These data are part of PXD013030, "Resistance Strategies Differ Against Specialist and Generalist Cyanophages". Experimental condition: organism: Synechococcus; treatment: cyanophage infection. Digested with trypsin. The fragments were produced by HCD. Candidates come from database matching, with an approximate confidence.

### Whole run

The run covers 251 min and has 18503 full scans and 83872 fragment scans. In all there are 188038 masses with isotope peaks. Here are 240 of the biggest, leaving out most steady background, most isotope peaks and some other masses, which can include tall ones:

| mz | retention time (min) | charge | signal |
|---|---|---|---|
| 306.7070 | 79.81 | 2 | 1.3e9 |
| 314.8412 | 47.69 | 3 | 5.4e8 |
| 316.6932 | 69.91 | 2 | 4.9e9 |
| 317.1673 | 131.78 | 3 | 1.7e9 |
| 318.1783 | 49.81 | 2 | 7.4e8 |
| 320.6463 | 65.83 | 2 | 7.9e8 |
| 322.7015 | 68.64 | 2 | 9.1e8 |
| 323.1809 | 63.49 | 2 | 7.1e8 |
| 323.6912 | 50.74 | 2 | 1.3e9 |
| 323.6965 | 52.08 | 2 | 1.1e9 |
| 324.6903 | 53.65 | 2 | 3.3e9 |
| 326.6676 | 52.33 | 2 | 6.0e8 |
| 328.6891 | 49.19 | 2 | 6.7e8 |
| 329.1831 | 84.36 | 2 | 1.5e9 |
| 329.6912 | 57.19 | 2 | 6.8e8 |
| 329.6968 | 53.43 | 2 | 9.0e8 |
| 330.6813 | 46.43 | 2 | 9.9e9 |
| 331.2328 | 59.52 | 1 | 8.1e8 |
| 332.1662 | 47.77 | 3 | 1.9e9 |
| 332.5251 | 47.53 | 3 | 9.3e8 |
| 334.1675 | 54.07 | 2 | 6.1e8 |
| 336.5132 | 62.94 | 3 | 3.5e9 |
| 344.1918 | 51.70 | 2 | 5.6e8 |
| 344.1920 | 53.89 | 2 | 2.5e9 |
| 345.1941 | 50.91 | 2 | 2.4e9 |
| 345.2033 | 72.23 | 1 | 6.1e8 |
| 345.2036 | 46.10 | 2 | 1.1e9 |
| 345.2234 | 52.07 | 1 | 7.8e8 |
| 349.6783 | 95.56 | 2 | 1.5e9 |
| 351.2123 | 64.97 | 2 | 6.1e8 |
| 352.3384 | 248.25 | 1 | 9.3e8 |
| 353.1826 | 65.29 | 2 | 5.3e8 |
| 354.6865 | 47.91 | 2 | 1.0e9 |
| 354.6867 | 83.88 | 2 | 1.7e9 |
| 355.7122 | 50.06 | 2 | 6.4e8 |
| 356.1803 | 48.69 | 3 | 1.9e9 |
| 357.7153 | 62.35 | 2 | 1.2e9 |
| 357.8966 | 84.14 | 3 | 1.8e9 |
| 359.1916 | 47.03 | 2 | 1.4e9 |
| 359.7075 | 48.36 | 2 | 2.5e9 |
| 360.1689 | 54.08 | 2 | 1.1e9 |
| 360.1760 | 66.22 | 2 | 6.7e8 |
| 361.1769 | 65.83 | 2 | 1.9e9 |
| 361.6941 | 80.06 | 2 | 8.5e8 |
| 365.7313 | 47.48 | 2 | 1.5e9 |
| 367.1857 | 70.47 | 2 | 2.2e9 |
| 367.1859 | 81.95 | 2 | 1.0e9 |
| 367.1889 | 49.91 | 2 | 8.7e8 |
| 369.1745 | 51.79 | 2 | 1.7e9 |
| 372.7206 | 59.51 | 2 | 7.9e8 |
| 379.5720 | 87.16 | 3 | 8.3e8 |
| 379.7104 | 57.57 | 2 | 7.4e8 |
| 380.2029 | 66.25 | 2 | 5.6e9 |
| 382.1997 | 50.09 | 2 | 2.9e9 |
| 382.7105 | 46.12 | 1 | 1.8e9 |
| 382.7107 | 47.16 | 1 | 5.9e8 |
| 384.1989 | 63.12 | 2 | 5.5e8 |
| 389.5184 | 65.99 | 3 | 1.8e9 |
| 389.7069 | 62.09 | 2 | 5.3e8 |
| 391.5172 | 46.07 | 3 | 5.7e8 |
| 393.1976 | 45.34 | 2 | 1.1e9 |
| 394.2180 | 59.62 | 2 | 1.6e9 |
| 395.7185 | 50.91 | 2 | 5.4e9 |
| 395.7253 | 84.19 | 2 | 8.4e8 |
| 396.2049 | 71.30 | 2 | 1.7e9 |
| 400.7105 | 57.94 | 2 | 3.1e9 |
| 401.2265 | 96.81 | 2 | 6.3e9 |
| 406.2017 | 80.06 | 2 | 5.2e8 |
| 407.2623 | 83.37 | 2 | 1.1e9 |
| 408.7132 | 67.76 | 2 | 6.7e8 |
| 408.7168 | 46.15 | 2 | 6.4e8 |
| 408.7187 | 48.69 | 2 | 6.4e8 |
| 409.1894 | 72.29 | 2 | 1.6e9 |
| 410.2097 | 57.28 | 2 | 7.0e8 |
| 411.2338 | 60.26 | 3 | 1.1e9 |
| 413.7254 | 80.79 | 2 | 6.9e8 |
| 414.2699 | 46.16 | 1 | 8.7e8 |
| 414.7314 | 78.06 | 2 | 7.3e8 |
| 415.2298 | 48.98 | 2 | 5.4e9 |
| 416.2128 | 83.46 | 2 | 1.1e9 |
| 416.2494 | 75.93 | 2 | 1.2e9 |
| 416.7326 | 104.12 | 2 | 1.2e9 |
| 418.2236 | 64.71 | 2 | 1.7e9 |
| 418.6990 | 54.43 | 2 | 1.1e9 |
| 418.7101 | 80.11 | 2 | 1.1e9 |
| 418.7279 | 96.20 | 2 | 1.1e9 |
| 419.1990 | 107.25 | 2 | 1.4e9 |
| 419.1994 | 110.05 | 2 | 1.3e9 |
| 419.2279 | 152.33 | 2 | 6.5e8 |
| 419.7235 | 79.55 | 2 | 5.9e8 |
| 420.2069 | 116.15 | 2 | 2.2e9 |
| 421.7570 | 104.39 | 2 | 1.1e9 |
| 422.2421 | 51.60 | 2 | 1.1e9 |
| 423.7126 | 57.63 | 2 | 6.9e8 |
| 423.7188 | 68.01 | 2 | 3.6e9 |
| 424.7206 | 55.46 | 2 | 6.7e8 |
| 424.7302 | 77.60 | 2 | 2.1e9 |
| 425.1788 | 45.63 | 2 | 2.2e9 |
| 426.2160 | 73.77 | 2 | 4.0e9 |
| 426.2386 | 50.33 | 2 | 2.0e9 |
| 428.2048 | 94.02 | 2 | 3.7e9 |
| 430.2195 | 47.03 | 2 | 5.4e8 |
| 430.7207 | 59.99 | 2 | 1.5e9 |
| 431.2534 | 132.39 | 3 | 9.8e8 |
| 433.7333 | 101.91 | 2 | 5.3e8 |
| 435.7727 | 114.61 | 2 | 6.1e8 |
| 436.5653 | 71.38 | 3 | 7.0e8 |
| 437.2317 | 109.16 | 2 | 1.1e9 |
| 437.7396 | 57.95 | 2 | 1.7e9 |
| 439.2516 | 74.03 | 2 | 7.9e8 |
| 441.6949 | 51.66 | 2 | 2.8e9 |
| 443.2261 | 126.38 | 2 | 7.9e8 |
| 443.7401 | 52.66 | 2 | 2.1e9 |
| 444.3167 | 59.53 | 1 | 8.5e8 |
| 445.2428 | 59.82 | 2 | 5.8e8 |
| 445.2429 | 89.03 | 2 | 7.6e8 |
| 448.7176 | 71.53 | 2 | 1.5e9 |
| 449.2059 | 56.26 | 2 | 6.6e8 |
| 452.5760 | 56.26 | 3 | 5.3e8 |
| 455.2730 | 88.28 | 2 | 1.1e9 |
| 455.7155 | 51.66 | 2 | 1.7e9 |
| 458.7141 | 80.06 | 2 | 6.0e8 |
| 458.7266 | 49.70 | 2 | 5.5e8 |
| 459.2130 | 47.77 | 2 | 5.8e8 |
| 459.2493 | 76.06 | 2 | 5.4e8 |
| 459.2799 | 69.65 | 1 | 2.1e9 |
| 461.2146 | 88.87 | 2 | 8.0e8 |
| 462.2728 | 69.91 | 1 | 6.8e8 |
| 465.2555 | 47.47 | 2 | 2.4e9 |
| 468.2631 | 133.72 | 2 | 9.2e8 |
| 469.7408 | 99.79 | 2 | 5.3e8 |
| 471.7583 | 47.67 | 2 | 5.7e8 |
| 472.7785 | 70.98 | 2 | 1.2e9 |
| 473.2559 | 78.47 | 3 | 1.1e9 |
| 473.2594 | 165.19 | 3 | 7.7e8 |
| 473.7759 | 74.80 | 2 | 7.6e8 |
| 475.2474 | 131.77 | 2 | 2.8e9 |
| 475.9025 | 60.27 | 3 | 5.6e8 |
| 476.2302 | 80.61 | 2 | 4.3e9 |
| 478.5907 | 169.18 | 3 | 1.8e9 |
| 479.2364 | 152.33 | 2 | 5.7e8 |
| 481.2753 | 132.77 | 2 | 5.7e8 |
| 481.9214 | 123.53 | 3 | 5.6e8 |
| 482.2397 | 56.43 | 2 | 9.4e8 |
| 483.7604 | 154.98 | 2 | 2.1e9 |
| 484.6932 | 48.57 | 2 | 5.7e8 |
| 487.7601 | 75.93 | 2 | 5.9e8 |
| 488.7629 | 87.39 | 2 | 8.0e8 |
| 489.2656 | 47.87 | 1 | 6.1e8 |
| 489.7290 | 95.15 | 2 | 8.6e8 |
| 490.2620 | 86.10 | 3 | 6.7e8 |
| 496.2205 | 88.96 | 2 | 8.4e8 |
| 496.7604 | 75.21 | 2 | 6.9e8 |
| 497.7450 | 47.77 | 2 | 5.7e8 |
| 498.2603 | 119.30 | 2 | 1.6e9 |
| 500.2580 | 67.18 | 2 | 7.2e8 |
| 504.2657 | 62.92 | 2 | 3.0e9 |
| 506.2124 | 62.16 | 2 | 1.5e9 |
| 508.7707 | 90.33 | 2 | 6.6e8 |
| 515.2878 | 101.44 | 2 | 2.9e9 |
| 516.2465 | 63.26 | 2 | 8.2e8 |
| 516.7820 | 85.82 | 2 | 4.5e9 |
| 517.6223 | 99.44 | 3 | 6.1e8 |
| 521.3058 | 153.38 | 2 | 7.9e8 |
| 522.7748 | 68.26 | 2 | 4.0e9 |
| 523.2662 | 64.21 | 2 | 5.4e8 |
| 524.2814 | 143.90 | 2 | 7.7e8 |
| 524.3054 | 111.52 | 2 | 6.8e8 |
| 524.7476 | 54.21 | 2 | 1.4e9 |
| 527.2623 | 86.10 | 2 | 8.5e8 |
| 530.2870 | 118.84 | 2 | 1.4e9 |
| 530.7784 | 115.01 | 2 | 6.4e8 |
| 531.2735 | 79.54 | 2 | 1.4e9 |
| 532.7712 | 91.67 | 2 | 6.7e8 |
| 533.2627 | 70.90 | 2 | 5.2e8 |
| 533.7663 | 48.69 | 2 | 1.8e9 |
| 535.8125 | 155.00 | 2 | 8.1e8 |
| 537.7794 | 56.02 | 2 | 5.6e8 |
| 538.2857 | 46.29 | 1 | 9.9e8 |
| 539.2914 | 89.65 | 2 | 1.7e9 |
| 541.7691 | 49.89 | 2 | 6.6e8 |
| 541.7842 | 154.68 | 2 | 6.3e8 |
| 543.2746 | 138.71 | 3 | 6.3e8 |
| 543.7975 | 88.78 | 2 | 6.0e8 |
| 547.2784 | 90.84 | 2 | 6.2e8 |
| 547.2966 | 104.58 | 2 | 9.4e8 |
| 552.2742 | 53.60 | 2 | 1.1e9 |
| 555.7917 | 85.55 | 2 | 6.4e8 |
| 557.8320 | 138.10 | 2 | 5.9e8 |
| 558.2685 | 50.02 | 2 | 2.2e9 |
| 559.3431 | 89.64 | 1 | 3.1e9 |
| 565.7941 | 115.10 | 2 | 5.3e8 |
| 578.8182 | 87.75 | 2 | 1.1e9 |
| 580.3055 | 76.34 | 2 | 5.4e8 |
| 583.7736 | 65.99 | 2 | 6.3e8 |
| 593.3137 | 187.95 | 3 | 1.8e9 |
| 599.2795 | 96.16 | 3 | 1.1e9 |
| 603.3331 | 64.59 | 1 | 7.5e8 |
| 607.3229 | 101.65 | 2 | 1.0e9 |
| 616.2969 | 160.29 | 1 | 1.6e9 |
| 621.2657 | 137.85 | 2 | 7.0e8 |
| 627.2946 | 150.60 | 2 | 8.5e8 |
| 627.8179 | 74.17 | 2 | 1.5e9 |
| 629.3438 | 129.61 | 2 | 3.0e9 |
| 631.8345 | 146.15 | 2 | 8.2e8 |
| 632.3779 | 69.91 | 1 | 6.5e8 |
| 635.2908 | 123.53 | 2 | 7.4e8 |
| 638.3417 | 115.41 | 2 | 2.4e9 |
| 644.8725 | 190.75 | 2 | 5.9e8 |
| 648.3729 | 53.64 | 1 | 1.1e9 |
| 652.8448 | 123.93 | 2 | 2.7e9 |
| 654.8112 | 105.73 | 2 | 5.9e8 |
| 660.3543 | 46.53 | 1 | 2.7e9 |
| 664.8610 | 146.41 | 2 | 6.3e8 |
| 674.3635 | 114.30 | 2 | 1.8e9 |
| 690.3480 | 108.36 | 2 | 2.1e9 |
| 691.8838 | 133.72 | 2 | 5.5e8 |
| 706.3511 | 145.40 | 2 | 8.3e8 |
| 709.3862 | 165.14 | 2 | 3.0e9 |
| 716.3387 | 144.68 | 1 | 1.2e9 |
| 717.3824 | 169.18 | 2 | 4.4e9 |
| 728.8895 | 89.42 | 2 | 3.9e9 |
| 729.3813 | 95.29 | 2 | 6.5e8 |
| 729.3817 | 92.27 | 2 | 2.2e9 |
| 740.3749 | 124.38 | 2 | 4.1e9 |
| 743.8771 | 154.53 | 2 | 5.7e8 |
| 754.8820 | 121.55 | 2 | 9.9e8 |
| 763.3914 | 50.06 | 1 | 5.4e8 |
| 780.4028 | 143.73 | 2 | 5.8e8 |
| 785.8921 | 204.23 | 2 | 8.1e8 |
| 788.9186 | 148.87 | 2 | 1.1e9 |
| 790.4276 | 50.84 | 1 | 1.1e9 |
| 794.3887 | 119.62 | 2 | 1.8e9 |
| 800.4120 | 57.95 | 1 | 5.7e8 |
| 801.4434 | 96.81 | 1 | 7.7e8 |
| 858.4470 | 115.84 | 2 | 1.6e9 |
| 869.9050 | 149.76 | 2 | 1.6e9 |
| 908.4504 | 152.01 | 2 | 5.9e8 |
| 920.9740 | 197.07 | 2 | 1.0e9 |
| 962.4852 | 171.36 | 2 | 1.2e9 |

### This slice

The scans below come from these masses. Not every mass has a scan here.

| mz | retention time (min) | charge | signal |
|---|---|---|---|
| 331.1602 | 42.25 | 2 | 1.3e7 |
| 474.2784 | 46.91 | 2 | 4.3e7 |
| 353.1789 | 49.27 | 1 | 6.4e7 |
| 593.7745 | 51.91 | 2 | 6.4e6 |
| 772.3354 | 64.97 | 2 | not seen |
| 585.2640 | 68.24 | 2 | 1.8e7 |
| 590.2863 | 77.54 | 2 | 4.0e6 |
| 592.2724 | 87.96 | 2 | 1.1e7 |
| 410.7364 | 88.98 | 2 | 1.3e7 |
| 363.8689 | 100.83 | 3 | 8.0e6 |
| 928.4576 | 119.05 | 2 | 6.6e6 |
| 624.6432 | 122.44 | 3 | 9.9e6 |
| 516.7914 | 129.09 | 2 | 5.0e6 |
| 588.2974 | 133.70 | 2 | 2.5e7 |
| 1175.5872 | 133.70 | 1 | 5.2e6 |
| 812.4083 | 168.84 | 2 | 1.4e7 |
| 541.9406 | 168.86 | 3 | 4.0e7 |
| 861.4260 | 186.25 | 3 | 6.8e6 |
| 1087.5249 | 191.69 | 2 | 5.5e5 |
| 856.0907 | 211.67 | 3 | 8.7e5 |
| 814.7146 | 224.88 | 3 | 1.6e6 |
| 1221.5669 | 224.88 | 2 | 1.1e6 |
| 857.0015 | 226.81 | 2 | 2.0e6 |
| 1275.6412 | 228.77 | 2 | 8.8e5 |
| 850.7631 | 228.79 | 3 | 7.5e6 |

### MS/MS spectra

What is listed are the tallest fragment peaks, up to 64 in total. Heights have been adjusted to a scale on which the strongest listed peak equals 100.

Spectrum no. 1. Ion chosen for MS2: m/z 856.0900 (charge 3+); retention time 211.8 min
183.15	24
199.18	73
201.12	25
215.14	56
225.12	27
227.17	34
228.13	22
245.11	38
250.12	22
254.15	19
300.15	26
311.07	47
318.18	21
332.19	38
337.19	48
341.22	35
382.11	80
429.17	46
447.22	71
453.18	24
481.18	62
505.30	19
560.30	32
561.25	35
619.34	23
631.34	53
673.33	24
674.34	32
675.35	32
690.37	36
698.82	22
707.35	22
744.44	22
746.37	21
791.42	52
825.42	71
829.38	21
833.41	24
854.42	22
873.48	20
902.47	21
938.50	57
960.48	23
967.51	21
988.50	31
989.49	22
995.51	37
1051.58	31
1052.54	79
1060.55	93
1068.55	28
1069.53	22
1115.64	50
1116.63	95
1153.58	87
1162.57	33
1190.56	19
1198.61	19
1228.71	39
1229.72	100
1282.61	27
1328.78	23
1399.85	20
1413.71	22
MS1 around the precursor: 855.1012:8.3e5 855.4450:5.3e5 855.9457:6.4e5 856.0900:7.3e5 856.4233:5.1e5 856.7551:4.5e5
Peak labels:
505.30: y(5)
619.34: y(6) +N
690.37: y(7) +A
791.42: y(8) +T
938.50: y(9) +F
995.51: y(10) +G
1052.54: y(11) +G
1153.58: y(12) +T
833.41: y(16)²⁺
1060.55: y(20)²⁺
1162.57: y(22)²⁺ +GM[+15.9949]
300.15: b(3) +ELG
1413.71: b(12)
707.35: b(12)²⁺
337.19: y(7)-NH3²⁺
225.12: b(2)-H2O
429.17: b(4)-H2O
1282.61: b(11)-H2O
215.14: a(2)
Proposed sequence: ELGM[+15.9949]PIIMHDFITGGFTANTGLSK
ID confidence: high

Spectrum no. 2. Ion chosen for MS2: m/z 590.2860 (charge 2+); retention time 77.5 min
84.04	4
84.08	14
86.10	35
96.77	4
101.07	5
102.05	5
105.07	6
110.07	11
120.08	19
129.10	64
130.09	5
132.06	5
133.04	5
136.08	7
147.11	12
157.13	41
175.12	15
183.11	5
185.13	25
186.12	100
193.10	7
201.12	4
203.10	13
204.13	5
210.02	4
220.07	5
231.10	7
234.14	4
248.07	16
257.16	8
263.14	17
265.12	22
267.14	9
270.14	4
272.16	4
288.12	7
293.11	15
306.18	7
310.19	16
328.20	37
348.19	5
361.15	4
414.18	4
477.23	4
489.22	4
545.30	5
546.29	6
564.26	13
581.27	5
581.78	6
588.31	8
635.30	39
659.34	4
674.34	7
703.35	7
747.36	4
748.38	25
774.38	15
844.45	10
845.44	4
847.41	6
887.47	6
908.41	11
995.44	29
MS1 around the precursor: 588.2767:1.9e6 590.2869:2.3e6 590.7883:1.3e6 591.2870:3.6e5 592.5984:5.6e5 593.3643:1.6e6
Peak labels:
147.11: y(1) +K
234.14: y(2) +S
348.19: y(3) +N
477.23: y(4) +E
564.26: y(5) +S
635.30: y(6) +A
748.38: y(7) +I
908.41: y(8) +C[+57.0215]
995.44: y(9) +S
185.13: b(2) +AL
272.16: b(3) +S
703.35: b(7)
129.10: y(1)-H2O
130.09: y(1)-NH3
489.22: y(9)-H2O²⁺
414.18: b(4)-H2O
157.13: a(2)
288.12: internal ASE
361.15: internal LSC[+57.0215]
84.04: imm E-H2O
84.08: imm K-NH3
86.10: imm L/I
102.05: imm E
133.04: imm C(cam)
Proposed sequence: ALSC[+57.0215]IASENSK
ID confidence: very high

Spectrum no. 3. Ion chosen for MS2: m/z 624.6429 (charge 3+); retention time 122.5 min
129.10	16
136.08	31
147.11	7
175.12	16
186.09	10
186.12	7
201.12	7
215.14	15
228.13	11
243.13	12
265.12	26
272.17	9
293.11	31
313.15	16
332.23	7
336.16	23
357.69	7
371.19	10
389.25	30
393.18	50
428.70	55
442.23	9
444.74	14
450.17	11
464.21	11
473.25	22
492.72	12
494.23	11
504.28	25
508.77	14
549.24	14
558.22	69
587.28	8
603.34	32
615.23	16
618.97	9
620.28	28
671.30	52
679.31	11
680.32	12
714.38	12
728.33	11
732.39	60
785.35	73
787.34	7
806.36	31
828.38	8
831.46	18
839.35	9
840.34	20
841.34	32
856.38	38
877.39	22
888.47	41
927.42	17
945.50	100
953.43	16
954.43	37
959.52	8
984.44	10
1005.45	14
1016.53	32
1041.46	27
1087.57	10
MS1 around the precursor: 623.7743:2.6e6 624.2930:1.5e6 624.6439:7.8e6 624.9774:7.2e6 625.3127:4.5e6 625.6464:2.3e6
Peak labels:
175.12: y(1) +R
389.25: y(3) +TL
831.46: y(7)
959.52: y(8) +Q
671.30: b(6)
1041.46: b(9) +QNQ
186.12: y(3)-H2O²⁺
618.97: precursor-NH3³⁺
Proposed sequence: QQLADDQNQTP[+15.9949]EVTLR
ID confidence: very low

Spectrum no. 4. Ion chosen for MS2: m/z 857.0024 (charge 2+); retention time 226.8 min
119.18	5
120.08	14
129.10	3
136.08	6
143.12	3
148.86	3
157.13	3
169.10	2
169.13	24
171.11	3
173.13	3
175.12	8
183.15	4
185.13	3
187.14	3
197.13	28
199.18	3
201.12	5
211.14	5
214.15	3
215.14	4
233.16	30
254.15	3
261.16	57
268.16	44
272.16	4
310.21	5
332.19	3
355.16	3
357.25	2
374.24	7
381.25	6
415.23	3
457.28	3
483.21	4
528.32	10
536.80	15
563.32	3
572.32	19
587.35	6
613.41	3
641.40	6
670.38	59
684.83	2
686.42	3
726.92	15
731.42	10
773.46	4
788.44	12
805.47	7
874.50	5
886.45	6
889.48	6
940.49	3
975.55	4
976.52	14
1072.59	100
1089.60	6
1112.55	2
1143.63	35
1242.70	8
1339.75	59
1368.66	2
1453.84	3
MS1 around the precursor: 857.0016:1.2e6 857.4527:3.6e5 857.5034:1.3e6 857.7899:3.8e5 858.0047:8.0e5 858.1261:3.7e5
Peak labels:
175.12: y(1) +R
587.35: y(5)
686.42: y(6) +V
874.50: y(8) +TS
975.55: y(9) +T
1072.59: y(10) +P
536.80: y(10)²⁺
1143.63: y(11) +A
572.32: y(11)²⁺
1242.70: y(12) +V
1339.75: y(13) +P
670.38: y(13)²⁺
726.92: y(14)²⁺ +L
261.16: b(2) +FL
374.24: b(3) +L
641.40: b(6) +PVA
563.32: y(11)-H2O²⁺
233.16: a(2)
143.12: internal VA-CO
169.10: internal AP
169.13: internal PV-CO
171.11: internal VA
183.15: internal LP-CO
197.13: internal PV
211.14: internal LP
268.16: internal PVA
310.21: internal LPV
381.25: internal LPVA
120.08: imm F
Proposed sequence: FLLPVAPTTSVGELLR
ID confidence: very high
Further peaks fit a co-eluting peptide: ITGISGLDEPEQQLLSTGPAAAVFR [z=3] - b(2) 215.14, b(3) 272.16, y(7) 731.42, y(8) 788.44, b(9) 886.45, y(9) 889.48, y(10) 976.52, y(11) 1089.60, b(13) 1368.66

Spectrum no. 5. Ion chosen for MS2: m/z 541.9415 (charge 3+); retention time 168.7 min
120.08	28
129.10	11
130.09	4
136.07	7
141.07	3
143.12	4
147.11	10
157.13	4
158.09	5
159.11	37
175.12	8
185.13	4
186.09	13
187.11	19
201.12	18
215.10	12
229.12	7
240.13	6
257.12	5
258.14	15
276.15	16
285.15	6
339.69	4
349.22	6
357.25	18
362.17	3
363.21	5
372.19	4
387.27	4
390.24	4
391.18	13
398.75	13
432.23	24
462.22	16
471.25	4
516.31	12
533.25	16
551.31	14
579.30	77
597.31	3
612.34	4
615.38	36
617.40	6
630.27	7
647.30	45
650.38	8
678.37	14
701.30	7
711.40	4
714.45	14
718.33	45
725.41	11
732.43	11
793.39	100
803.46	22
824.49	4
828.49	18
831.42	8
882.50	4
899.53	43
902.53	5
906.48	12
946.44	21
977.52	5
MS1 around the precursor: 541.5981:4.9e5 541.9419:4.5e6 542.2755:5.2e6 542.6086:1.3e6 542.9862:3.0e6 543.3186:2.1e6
Peak labels:
147.11: y(1) +K
276.15: y(2) +E
391.18: y(3) +D
462.22: y(4) +A
533.25: y(5) +A
647.30: y(6) +N
718.33: y(7) +A
831.42: y(8) +L
946.44: y(9) +D
432.23: b(4)
579.30: b(5) +F
678.37: b(6) +V
339.69: b(6)²⁺
793.39: b(7) +D
906.48: b(8) +L
977.52: b(9) +A
129.10: y(1)-H2O
130.09: y(1)-NH3
258.14: y(2)-H2O
630.27: y(6)-NH3
701.30: y(7)-NH3
551.31: a(5)
650.38: a(6)
157.13: internal LA-CO
158.09: internal AN-CO
185.13: internal LA
186.09: internal AN
187.11: internal VD-CO
201.12: internal DL-CO
215.10: internal VD
229.12: internal DL
257.12: internal ANA
362.17: internal FVD
120.08: imm F
Proposed sequence: RGFAFVDLANAADEK
ID confidence: very high

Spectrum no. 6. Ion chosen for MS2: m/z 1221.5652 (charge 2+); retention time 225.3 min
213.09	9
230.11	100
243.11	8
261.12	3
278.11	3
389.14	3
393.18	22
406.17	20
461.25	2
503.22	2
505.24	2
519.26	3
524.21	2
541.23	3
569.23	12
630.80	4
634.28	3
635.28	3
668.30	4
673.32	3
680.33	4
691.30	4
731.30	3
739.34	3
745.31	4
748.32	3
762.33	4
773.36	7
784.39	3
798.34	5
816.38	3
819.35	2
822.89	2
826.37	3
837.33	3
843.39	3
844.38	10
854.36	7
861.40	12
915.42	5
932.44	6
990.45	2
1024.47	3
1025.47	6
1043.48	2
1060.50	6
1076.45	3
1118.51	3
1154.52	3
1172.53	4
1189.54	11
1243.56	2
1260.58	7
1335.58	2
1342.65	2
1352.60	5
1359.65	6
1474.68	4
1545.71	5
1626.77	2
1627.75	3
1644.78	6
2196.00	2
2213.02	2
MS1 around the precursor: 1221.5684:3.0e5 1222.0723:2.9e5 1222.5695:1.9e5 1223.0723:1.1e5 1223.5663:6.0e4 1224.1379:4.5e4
Peak labels:
230.11: y(2) +PN
393.18: y(3) +Y
635.28: y(5) +NQ
798.34: y(6) +Y
519.26: b(5)
634.28: b(6) +D
762.33: b(7) +Q
861.40: b(8) +V
932.44: b(9) +A
1060.50: b(10) +Q
1189.54: b(11) +E
1260.58: b(12) +A
1359.65: b(13) +V
1474.68: b(14) +D
1545.71: b(15) +A
1644.78: b(16) +V
2213.02: b(20)
213.09: y(2)-NH3
503.22: y(4)-H2O
745.31: b(7)-NH3
843.39: b(8)-H2O
844.38: b(8)-NH3
915.42: b(9)-NH3
1043.48: b(10)-NH3
1172.53: b(11)-NH3
1243.56: b(12)-NH3
1626.77: b(16)-H2O
1627.75: b(16)-NH3
2196.00: b(20)-NH3
243.11: internal NQ
261.12: internal YP
278.11: internal NY
406.17: internal YNQ
505.24: internal VYNQ
569.23: internal YNQY
Proposed sequence: LAGNYDQVAQEAVDAVYNQYPN
ID confidence: very high

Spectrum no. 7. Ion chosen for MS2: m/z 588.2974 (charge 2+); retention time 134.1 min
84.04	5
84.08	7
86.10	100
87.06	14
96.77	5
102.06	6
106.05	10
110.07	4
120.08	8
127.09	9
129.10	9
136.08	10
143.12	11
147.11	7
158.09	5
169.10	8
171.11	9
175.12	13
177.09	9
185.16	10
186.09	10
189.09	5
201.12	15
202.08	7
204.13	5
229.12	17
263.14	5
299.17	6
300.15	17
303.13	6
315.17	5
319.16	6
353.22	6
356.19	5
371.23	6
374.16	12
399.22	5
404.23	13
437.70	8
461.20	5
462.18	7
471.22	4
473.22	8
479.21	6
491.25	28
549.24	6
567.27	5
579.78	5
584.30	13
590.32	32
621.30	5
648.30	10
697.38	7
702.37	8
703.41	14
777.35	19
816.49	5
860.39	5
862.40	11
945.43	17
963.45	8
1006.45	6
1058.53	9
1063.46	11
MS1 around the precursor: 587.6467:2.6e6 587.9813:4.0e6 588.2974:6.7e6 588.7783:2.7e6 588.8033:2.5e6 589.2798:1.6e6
Peak labels:
106.05: y(1) +S
177.09: y(2) +A
479.21: y(5) +TSN
229.12: b(2) +LD
300.15: b(3) +A
399.22: b(4) +V
584.30: b(6) +NA
697.38: b(7) +I
461.20: y(5)-H2O
462.18: y(5)-NH3
567.27: b(6)-NH3
201.12: a(2)
371.23: a(4)
579.78: precursor-NH3²⁺
299.17: internal NAI
303.13: internal TSN
356.19: internal AVNA
374.16: internal TSNA
86.10: imm L/I
87.06: imm N
Proposed sequence: LDAVNAITSNAS
ID confidence: very high

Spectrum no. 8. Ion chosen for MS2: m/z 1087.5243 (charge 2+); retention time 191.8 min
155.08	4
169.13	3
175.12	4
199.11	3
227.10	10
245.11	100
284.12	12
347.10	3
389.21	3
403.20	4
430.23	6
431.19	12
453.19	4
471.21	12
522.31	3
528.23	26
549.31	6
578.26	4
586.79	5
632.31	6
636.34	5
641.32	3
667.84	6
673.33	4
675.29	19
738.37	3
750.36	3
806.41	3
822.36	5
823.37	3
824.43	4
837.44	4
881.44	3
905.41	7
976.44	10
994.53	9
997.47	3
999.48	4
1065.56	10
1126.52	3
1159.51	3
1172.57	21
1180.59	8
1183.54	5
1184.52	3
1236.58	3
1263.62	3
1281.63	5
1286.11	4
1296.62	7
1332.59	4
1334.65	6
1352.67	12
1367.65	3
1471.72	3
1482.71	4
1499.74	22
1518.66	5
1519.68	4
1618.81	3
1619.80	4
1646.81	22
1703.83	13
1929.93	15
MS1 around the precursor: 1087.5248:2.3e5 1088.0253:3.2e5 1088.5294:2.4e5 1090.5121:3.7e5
Peak labels:
245.11: y(2) +PE
471.21: y(4) +PE
528.23: y(5) +G
675.29: y(6) +F
822.36: y(7) +F
549.31: b(5)
636.34: b(6) +S
824.43: b(8) +ST
881.44: b(9) +G
994.53: b(10) +L
1065.56: b(11) +A
1180.59: b(12) +D
1281.63: b(13) +T
641.32: b(13)²⁺
1352.67: b(14) +A
1499.74: b(15) +F
1646.81: b(16) +F
1703.83: b(17) +G
1929.93: b(19) +PE
227.10: y(2)-H2O
453.19: y(4)-H2O
976.44: y(9)-H2O
806.41: b(8)-H2O
1263.62: b(13)-H2O
667.84: b(14)-H2O²⁺
1482.71: b(15)-NH3
1618.81: a(16)
155.08: internal GP
284.12: internal GPE
431.19: internal FGPE
Proposed sequence: ALNHLSSTGLADTAFFGPEPE
ID confidence: very high

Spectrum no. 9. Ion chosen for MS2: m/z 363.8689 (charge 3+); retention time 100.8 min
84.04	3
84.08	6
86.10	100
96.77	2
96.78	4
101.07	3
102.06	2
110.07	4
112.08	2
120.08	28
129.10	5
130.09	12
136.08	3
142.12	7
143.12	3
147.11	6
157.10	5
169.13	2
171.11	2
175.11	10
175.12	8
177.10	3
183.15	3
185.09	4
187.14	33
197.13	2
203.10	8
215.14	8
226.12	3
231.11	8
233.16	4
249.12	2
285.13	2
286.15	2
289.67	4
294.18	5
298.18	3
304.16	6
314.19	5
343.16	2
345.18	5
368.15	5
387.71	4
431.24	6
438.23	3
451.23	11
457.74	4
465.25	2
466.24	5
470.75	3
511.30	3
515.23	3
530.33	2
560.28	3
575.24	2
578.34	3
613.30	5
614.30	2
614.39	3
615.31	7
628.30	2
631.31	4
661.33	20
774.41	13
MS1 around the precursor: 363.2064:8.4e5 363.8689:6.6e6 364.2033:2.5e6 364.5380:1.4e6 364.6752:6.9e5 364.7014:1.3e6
Peak labels: no assignments
Proposed sequence: unassigned

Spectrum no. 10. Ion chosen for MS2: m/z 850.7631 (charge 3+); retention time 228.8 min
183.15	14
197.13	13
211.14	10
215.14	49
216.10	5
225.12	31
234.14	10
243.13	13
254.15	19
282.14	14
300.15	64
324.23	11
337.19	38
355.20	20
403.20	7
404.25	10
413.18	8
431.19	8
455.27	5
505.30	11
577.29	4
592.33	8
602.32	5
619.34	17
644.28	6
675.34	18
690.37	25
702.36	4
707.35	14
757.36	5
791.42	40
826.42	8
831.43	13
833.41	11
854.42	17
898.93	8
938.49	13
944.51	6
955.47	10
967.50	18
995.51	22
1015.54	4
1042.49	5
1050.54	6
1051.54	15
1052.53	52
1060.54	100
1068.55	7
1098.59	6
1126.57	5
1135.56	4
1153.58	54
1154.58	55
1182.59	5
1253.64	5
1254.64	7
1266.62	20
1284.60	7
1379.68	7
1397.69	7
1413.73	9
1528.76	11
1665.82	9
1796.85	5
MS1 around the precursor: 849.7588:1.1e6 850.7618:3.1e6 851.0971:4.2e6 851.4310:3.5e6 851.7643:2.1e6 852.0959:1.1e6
Against scan 1, the neutral mass is about 15.98 Da lighter. Shared peaks include scan 1's y(7), y(8), y(9), y(10), y(11), y(12), y(16)²⁺ and y(20)²⁺. Moved by the same mass, divided by the ion's charge: scan 1's y(22)²⁺ to 1154.58.
Peak labels:
234.14: y(2) +SK
404.25: y(4) +GL
505.30: y(5) +T
619.34: y(6) +N
690.37: y(7) +A
791.42: y(8) +T
938.49: y(9) +F
995.51: y(10) +G
1052.53: y(11) +G
1153.58: y(12) +T
577.29: y(12)²⁺
1413.73: y(14) +FI
1528.76: y(15) +D
1665.82: y(16) +H
833.41: y(16)²⁺
1796.85: y(17) +M
898.93: y(17)²⁺
955.47: y(18)²⁺ +I
1060.54: y(20)²⁺ +PI
1154.58: y(22)²⁺ +GM
243.13: b(2) +EL
300.15: b(3) +G
431.19: b(4) +M
1284.60: b(11)
1397.69: b(12) +I
1135.56: y(12)-H2O
1051.54: y(20)-H2O²⁺
225.12: b(2)-H2O
282.14: b(3)-H2O
413.18: b(4)-H2O
1379.68: b(12)-H2O
215.14: a(2)
403.20: a(4)
183.15: internal PI-CO
211.14: internal PI
216.10: internal NT
324.23: internal PII
455.27: internal MPII
592.33: internal PIIMH
707.35: internal PIIMHD
Proposed sequence: ELGMPIIMHDFITGGFTANTGLSK
ID confidence: very high

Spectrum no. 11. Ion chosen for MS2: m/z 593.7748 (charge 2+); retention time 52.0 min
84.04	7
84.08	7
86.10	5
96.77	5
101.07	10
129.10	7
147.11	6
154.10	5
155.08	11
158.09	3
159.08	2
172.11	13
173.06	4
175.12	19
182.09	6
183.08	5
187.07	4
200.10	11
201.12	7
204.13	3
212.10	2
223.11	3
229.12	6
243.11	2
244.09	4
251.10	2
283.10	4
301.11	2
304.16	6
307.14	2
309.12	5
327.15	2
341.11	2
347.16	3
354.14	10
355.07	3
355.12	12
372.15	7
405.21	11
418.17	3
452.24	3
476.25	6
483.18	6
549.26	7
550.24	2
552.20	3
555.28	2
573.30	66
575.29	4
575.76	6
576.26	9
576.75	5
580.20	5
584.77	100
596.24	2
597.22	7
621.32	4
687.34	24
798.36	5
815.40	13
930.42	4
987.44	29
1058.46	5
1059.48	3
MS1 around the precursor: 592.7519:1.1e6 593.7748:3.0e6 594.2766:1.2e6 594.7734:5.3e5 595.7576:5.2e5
Peak labels:
175.12: y(1) +R
304.16: y(2) +E
405.21: y(3) +T
476.25: y(4) +A
573.30: y(5) +P
687.34: y(6) +N
815.40: y(7) +Q
930.42: y(8) +D
987.44: y(9) +G
200.10: b(2) +QA
372.15: b(4) +GD
158.09: y(1)-NH3
555.28: y(5)-H2O
798.36: y(7)-NH3
182.09: b(2)-H2O
183.08: b(2)-NH3
354.14: b(4)-H2O
355.12: b(4)-NH3
483.18: b(5)-NH3
596.24: b(6)-H2O
597.22: b(6)-NH3
101.07: a(1)
172.11: a(2)
584.77: precursor-H2O²⁺
173.06: internal GD
212.10: internal NP
243.11: internal QN
244.09: internal DQ
301.11: internal GDQ
84.04: imm E-H2O
Proposed sequence: QAGDQNPATER
ID confidence: very high

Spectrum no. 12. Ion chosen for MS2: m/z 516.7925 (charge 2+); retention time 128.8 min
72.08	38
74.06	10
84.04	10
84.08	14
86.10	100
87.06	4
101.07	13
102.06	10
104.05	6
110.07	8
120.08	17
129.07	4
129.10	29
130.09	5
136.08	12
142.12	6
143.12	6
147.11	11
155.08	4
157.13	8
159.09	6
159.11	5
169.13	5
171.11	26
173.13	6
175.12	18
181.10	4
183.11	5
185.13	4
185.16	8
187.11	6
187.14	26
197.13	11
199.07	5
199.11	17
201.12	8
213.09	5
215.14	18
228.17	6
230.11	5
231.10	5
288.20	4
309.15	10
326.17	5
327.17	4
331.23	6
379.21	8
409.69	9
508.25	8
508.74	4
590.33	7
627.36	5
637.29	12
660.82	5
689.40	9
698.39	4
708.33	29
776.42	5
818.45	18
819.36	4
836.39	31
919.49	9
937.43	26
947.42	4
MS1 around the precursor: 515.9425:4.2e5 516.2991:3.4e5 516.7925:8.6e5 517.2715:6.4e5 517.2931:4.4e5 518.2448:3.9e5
Peak labels:
147.11: y(1) +K
331.23: y(3) +AL
590.33: y(5) +MQ
689.40: y(6) +V
818.45: y(7) +E
919.49: y(8) +T
215.14: b(2) +LT
129.10: y(1)-H2O
130.09: y(1)-NH3
197.13: b(2)-H2O
326.17: b(3)-H2O
187.14: a(2)
72.08: imm V
74.06: imm T
84.04: imm E-H2O
84.08: imm K-NH3
86.10: imm L/I
101.07: imm Q
102.06: imm E
104.05: imm M
Proposed sequence: LTEVMQALK
ID confidence: very high

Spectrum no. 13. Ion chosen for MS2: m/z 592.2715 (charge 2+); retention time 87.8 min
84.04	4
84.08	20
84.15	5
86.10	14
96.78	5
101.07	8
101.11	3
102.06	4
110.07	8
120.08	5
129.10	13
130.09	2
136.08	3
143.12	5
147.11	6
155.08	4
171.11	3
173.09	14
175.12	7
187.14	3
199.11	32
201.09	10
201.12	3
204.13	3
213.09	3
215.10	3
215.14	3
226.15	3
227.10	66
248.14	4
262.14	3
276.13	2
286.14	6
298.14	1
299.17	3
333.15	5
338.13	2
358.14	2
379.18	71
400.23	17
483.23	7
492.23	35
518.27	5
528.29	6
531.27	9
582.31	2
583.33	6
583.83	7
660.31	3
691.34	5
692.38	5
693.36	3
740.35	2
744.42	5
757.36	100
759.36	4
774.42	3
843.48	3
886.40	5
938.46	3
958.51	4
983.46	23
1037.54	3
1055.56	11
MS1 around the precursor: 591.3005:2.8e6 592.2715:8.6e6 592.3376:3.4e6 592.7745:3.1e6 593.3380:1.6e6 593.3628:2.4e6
Peak labels:
175.12: y(1) +R
400.23: y(4) +PAG
531.27: y(5) +M
660.31: y(6) +E
757.36: y(7) +P
379.18: y(7)²⁺
886.40: y(8) +E
983.46: y(9) +P
492.23: y(9)²⁺
201.09: b(2) +AE
298.14: b(3) +P
483.23: y(9)-H2O²⁺
173.09: a(2)
199.11: internal EP-CO
227.10: internal EP
358.14: internal PEM
84.04: imm E-H2O
102.06: imm E
Proposed sequence: AEPEPEMPAGR
ID confidence: very high

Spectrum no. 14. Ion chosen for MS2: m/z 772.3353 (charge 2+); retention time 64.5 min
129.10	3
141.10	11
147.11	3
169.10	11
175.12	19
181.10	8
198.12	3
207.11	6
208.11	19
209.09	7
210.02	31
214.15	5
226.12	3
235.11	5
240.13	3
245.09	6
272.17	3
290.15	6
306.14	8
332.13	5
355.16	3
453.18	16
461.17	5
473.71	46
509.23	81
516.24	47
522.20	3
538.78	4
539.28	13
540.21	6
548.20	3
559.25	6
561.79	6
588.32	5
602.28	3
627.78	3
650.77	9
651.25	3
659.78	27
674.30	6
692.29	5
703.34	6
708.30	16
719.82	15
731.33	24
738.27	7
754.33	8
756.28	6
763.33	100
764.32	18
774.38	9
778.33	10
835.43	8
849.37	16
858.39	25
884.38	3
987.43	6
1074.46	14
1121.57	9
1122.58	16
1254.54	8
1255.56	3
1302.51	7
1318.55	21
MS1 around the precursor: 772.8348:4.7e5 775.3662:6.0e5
Peak labels:
175.12: y(1) +R
290.15: y(2) +D
516.24: y(4) +PE
674.30: y(6) +GT
858.39: y(8) +SP
987.43: y(9) +E
1074.46: y(10) +S
1318.55: y(12) +PM[+15.9949]
659.78: y(12)²⁺
708.30: y(13)²⁺ +P
226.12: b(2) +QP
1254.54: b(12)
754.33: y(7)-NH3
627.78: y(12)-CH4SO²⁺
650.77: y(12)-H2O²⁺
208.11: b(2)-H2O
209.09: b(2)-NH3
306.14: b(3)-NH3
453.18: b(4)-NH3
540.21: b(5)-NH3
756.28: b(7)-NH3
198.12: a(2)
763.33: precursor-H2O²⁺
245.09: internal PM[+15.9949]
332.13: internal PM[+15.9949]S
461.17: internal PM[+15.9949]SE
548.20: internal PM[+15.9949]SES
Proposed sequence: QPPM[+15.9949]SESPGTPEDR
ID confidence: very high

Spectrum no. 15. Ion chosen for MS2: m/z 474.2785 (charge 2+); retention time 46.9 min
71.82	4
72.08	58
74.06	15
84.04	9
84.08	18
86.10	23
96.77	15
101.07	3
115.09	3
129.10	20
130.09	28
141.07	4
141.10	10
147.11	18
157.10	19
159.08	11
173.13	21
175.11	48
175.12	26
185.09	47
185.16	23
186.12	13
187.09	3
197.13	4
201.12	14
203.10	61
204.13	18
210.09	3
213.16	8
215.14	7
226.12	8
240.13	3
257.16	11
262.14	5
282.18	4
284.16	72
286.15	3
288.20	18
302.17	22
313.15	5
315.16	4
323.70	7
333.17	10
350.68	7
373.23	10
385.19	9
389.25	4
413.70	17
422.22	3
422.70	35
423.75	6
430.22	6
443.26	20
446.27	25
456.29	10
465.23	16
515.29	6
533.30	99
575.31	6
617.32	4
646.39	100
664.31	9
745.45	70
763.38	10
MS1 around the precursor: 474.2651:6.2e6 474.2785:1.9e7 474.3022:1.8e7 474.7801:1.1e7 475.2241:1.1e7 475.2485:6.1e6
Peak labels:
147.11: y(1) +K
204.13: y(2) +G
389.25: y(3) +K[+57.0215]
446.27: y(4) +G
533.30: y(5) +S
646.39: y(6) +I
323.70: y(6)²⁺
745.45: y(7) +V
373.23: y(7)²⁺
423.75: y(8)²⁺ +T
203.10: b(2) +TT
302.17: b(3) +V
129.10: y(1)-H2O
130.09: y(1)-NH3
186.12: y(2)-H2O
515.29: y(5)-H2O
185.09: b(2)-H2O
284.16: b(3)-H2O
74.06: a(1)
175.11: a(2)
173.13: internal TV-CO
185.16: internal VI-CO
201.12: internal TV
213.16: internal VI
443.26: internal ISGK[+57.0215]
72.08: imm V
84.08: imm K-NH3
86.10: imm L/I
Proposed sequence: TTVISGK[+57.0215]GK
ID confidence: high

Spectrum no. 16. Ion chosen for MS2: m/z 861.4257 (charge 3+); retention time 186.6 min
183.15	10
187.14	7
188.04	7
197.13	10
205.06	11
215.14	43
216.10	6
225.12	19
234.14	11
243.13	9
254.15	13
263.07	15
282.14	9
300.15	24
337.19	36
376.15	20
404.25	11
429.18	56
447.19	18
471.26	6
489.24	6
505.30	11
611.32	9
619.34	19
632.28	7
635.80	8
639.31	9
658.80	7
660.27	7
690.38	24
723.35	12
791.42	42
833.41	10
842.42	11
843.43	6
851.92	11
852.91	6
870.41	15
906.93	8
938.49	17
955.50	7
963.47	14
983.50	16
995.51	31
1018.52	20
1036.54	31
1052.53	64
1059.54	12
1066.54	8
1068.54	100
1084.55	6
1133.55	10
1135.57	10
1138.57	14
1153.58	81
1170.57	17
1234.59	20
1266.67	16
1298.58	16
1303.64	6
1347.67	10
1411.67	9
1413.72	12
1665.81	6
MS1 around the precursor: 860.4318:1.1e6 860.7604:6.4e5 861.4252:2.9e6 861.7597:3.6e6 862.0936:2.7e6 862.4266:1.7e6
Against scan 1, this peptide measures about 16.01 Da heavier. Recurring here: that scan's y(6), y(7), y(8), y(9), y(10), y(11), y(12) and y(16)²⁺. Shifted by that mass, divided by the ion's charge: that scan's y(20)²⁺ to 1068.54, y(22)²⁺ to 1170.57.
Peak labels:
234.14: y(2) +SK
404.25: y(4) +GL
505.30: y(5) +T
619.34: y(6) +N
690.38: y(7) +A
791.42: y(8) +T
938.49: y(9) +F
995.51: y(10) +G
1052.53: y(11) +G
1153.58: y(12) +T
1266.67: y(13) +I
1413.72: y(14) +F
1665.81: y(16) +HD
833.41: y(16)²⁺
906.93: y(17)²⁺ +M[+15.9949]
963.47: y(18)²⁺ +I
1068.54: y(20)²⁺ +PI
1170.57: y(22)²⁺ +GM[+15.9949]
243.13: b(2) +EL
300.15: b(3) +G
447.19: b(4) +M[+15.9949]
658.80: b(11)²⁺
1135.57: y(12)-H2O
1036.54: y(20)-CH4SO²⁺
1059.54: y(20)-H2O²⁺
1133.55: y(21)-NH3²⁺
1138.57: y(22)-CH4SO²⁺
225.12: b(2)-H2O
282.14: b(3)-H2O
429.18: b(4)-H2O
639.31: b(6)-H2O
1298.58: b(11)-H2O
1411.67: b(12)-H2O
215.14: a(2)
205.06: internal GM[+15.9949]
216.10: internal NT
471.26: internal M[+15.9949]PII
723.35: internal PIIM[+15.9949]HD
Proposed sequence: ELGM[+15.9949]PIIM[+15.9949]HDFITGGFTANTGLSK
ID confidence: very high

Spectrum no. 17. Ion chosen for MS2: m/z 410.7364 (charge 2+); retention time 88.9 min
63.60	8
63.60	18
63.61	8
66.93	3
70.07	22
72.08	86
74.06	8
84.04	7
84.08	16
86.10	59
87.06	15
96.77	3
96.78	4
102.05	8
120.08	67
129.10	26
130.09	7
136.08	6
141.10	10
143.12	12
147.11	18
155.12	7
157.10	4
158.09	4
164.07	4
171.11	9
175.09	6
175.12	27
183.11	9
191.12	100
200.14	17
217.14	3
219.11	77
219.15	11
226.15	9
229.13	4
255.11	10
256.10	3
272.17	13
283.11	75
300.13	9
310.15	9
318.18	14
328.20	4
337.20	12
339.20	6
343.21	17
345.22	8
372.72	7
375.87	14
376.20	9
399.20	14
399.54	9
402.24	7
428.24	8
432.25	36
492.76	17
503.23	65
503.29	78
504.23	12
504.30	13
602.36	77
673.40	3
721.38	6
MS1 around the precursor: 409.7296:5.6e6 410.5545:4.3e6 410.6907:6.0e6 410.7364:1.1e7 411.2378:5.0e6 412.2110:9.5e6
Peak labels:
175.12: y(1) +R
345.22: y(3) +VA
432.25: y(4) +S
503.29: y(5) +A
602.36: y(6) +V
219.11: b(2) +AF
318.18: b(3) +V
158.09: y(1)-NH3
229.13: y(2)-NH3
328.20: y(3)-NH3
191.12: a(2)
143.12: internal VA-CO
171.11: internal VA
72.08: imm V
120.08: imm F
Proposed sequence: AFVASVAR
ID confidence: very high

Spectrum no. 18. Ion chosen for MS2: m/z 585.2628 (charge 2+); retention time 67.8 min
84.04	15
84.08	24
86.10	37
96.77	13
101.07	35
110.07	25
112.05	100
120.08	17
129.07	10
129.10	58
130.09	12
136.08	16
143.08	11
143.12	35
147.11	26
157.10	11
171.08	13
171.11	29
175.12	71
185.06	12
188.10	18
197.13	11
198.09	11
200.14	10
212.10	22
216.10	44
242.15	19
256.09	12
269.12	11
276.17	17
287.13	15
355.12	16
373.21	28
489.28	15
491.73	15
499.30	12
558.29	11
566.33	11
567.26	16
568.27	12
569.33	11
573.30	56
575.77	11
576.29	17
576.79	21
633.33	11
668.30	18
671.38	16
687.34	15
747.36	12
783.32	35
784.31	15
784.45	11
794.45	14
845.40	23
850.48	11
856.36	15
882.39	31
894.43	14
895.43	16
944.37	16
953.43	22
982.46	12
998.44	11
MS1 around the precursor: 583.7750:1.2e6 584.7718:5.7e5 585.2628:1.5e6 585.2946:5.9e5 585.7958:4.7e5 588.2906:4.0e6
Peak labels:
175.12: y(1) +R
276.17: y(2) +T
668.30: y(5) +YND
783.32: y(6) +D
882.39: y(7) +V
953.43: y(8) +A
216.10: b(2) +NT
287.13: b(3) +A
198.09: b(2)-H2O
269.12: b(3)-H2O
188.10: a(2)
136.08: imm Y
Proposed sequence: NTAVDYNDTR via the M+1 peak
ID confidence: high

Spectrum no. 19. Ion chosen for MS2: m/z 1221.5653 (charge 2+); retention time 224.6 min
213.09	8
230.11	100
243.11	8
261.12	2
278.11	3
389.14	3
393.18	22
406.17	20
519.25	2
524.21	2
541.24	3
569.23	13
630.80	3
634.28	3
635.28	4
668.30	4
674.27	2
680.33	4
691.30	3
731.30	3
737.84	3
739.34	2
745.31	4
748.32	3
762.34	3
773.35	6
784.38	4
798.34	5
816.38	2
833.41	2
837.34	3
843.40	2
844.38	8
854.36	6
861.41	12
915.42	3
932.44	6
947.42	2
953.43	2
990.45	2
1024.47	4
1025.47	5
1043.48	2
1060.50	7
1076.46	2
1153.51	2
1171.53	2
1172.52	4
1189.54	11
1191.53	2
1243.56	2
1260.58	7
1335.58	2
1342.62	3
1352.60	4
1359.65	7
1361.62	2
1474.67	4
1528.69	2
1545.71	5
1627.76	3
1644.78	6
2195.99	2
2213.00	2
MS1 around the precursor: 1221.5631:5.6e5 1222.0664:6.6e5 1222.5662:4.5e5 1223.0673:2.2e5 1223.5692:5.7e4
Same precursor as scan 6. The peaks in common include scan 6's b(14), b(15), b(16), b(20), y(2), y(3), y(5) and y(6).
Peak labels:
230.11: y(2) +PN
393.18: y(3) +Y
635.28: y(5) +NQ
798.34: y(6) +Y
519.25: b(5)
634.28: b(6) +D
762.34: b(7) +Q
861.41: b(8) +V
932.44: b(9) +A
1060.50: b(10) +Q
1189.54: b(11) +E
1260.58: b(12) +A
1359.65: b(13) +V
1474.67: b(14) +D
1545.71: b(15) +A
1644.78: b(16) +V
2213.00: b(20)
213.09: y(2)-NH3
745.31: b(7)-NH3
843.40: b(8)-H2O
844.38: b(8)-NH3
915.42: b(9)-NH3
1043.48: b(10)-NH3
1171.53: b(11)-H2O
1172.52: b(11)-NH3
1243.56: b(12)-NH3
1342.62: b(13)-NH3
1528.69: b(15)-NH3
1627.76: b(16)-NH3
2195.99: b(20)-NH3
833.41: a(8)
243.11: internal NQ
261.12: internal YP
278.11: internal NY
406.17: internal YNQ
569.23: internal YNQY
Proposed sequence: LAGNYDQVAQEAVDAVYNQYPN
ID confidence: very high

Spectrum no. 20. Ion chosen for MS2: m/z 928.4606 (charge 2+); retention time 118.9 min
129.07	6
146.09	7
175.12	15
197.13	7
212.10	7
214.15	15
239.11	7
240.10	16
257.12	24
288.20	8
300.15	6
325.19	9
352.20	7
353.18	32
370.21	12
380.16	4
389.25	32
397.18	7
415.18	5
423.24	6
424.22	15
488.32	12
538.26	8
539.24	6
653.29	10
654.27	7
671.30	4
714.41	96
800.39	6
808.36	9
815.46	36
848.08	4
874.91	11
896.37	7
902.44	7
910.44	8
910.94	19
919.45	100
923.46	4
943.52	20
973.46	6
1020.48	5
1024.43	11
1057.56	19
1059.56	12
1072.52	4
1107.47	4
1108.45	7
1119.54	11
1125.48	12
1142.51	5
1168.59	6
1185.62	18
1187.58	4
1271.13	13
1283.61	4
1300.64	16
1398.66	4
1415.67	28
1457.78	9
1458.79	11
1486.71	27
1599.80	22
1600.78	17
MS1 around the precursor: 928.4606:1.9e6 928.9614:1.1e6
Peak labels:
175.12: y(1) +R
288.20: y(2) +L
389.25: y(3) +T
488.32: y(4) +V
714.41: y(6) +PE
815.46: y(7) +T
943.52: y(8) +Q
1057.56: y(9) +N
1185.62: y(10) +Q
1300.64: y(11) +D
1415.67: y(12) +D
1486.71: y(13) +A
1599.80: y(14) +L
800.39: y(14)²⁺
257.12: b(2) +QQ
370.21: b(3) +L
1142.51: b(10)
1168.59: y(10)-NH3
1283.61: y(11)-NH3
239.11: b(2)-H2O
240.10: b(2)-NH3
352.20: b(3)-H2O
353.18: b(3)-NH3
423.24: b(4)-H2O
424.22: b(4)-NH3
538.26: b(5)-H2O
539.24: b(5)-NH3
653.29: b(6)-H2O
654.27: b(6)-NH3
896.37: b(8)-NH3
1024.43: b(9)-NH3
1125.48: b(10)-NH3
919.45: precursor-H2O²⁺
300.15: internal LAD
415.18: internal LADD
Proposed sequence: QQLADDQNQTPEVTLR
ID confidence: very high

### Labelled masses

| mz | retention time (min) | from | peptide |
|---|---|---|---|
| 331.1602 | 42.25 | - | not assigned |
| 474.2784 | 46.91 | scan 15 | TTVISGK[+57.0215]GK |
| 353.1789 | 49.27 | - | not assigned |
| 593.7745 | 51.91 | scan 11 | QAGDQNPATER |
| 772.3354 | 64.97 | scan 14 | QPPM[+15.9949]SESPGTPEDR |
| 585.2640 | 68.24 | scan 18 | NTAVDYNDTR via the M+1 peak |
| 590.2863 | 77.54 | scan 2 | ALSC[+57.0215]IASENSK |
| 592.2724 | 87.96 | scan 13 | AEPEPEMPAGR |
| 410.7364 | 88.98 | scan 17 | AFVASVAR |
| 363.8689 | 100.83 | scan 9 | not assigned |
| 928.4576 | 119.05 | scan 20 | QQLADDQNQTPEVTLR |
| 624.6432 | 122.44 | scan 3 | QQLADDQNQTP[+15.9949]EVTLR (only a guess) |
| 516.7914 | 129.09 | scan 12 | LTEVMQALK |
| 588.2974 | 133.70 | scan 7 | LDAVNAITSNAS |
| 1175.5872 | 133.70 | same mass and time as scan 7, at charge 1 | LDAVNAITSNAS |
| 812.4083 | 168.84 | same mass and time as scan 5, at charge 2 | RGFAFVDLANAADEK |
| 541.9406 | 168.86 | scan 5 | RGFAFVDLANAADEK |
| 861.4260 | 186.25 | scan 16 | ELGM[+15.9949]PIIM[+15.9949]HDFITGGFTANTGLSK |
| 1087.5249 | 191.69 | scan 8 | ALNHLSSTGLADTAFFGPEPE |
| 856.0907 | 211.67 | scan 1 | ELGM[+15.9949]PIIMHDFITGGFTANTGLSK |
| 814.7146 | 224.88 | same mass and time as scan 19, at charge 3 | LAGNYDQVAQEAVDAVYNQYPN |
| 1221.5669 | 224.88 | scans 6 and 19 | LAGNYDQVAQEAVDAVYNQYPN |
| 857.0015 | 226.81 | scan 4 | FLLPVAPTTSVGELLR |
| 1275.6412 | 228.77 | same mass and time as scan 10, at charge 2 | ELGMPIIMHDFITGGFTANTGLSK |
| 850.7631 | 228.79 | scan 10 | ELGMPIIMHDFITGGFTANTGLSK |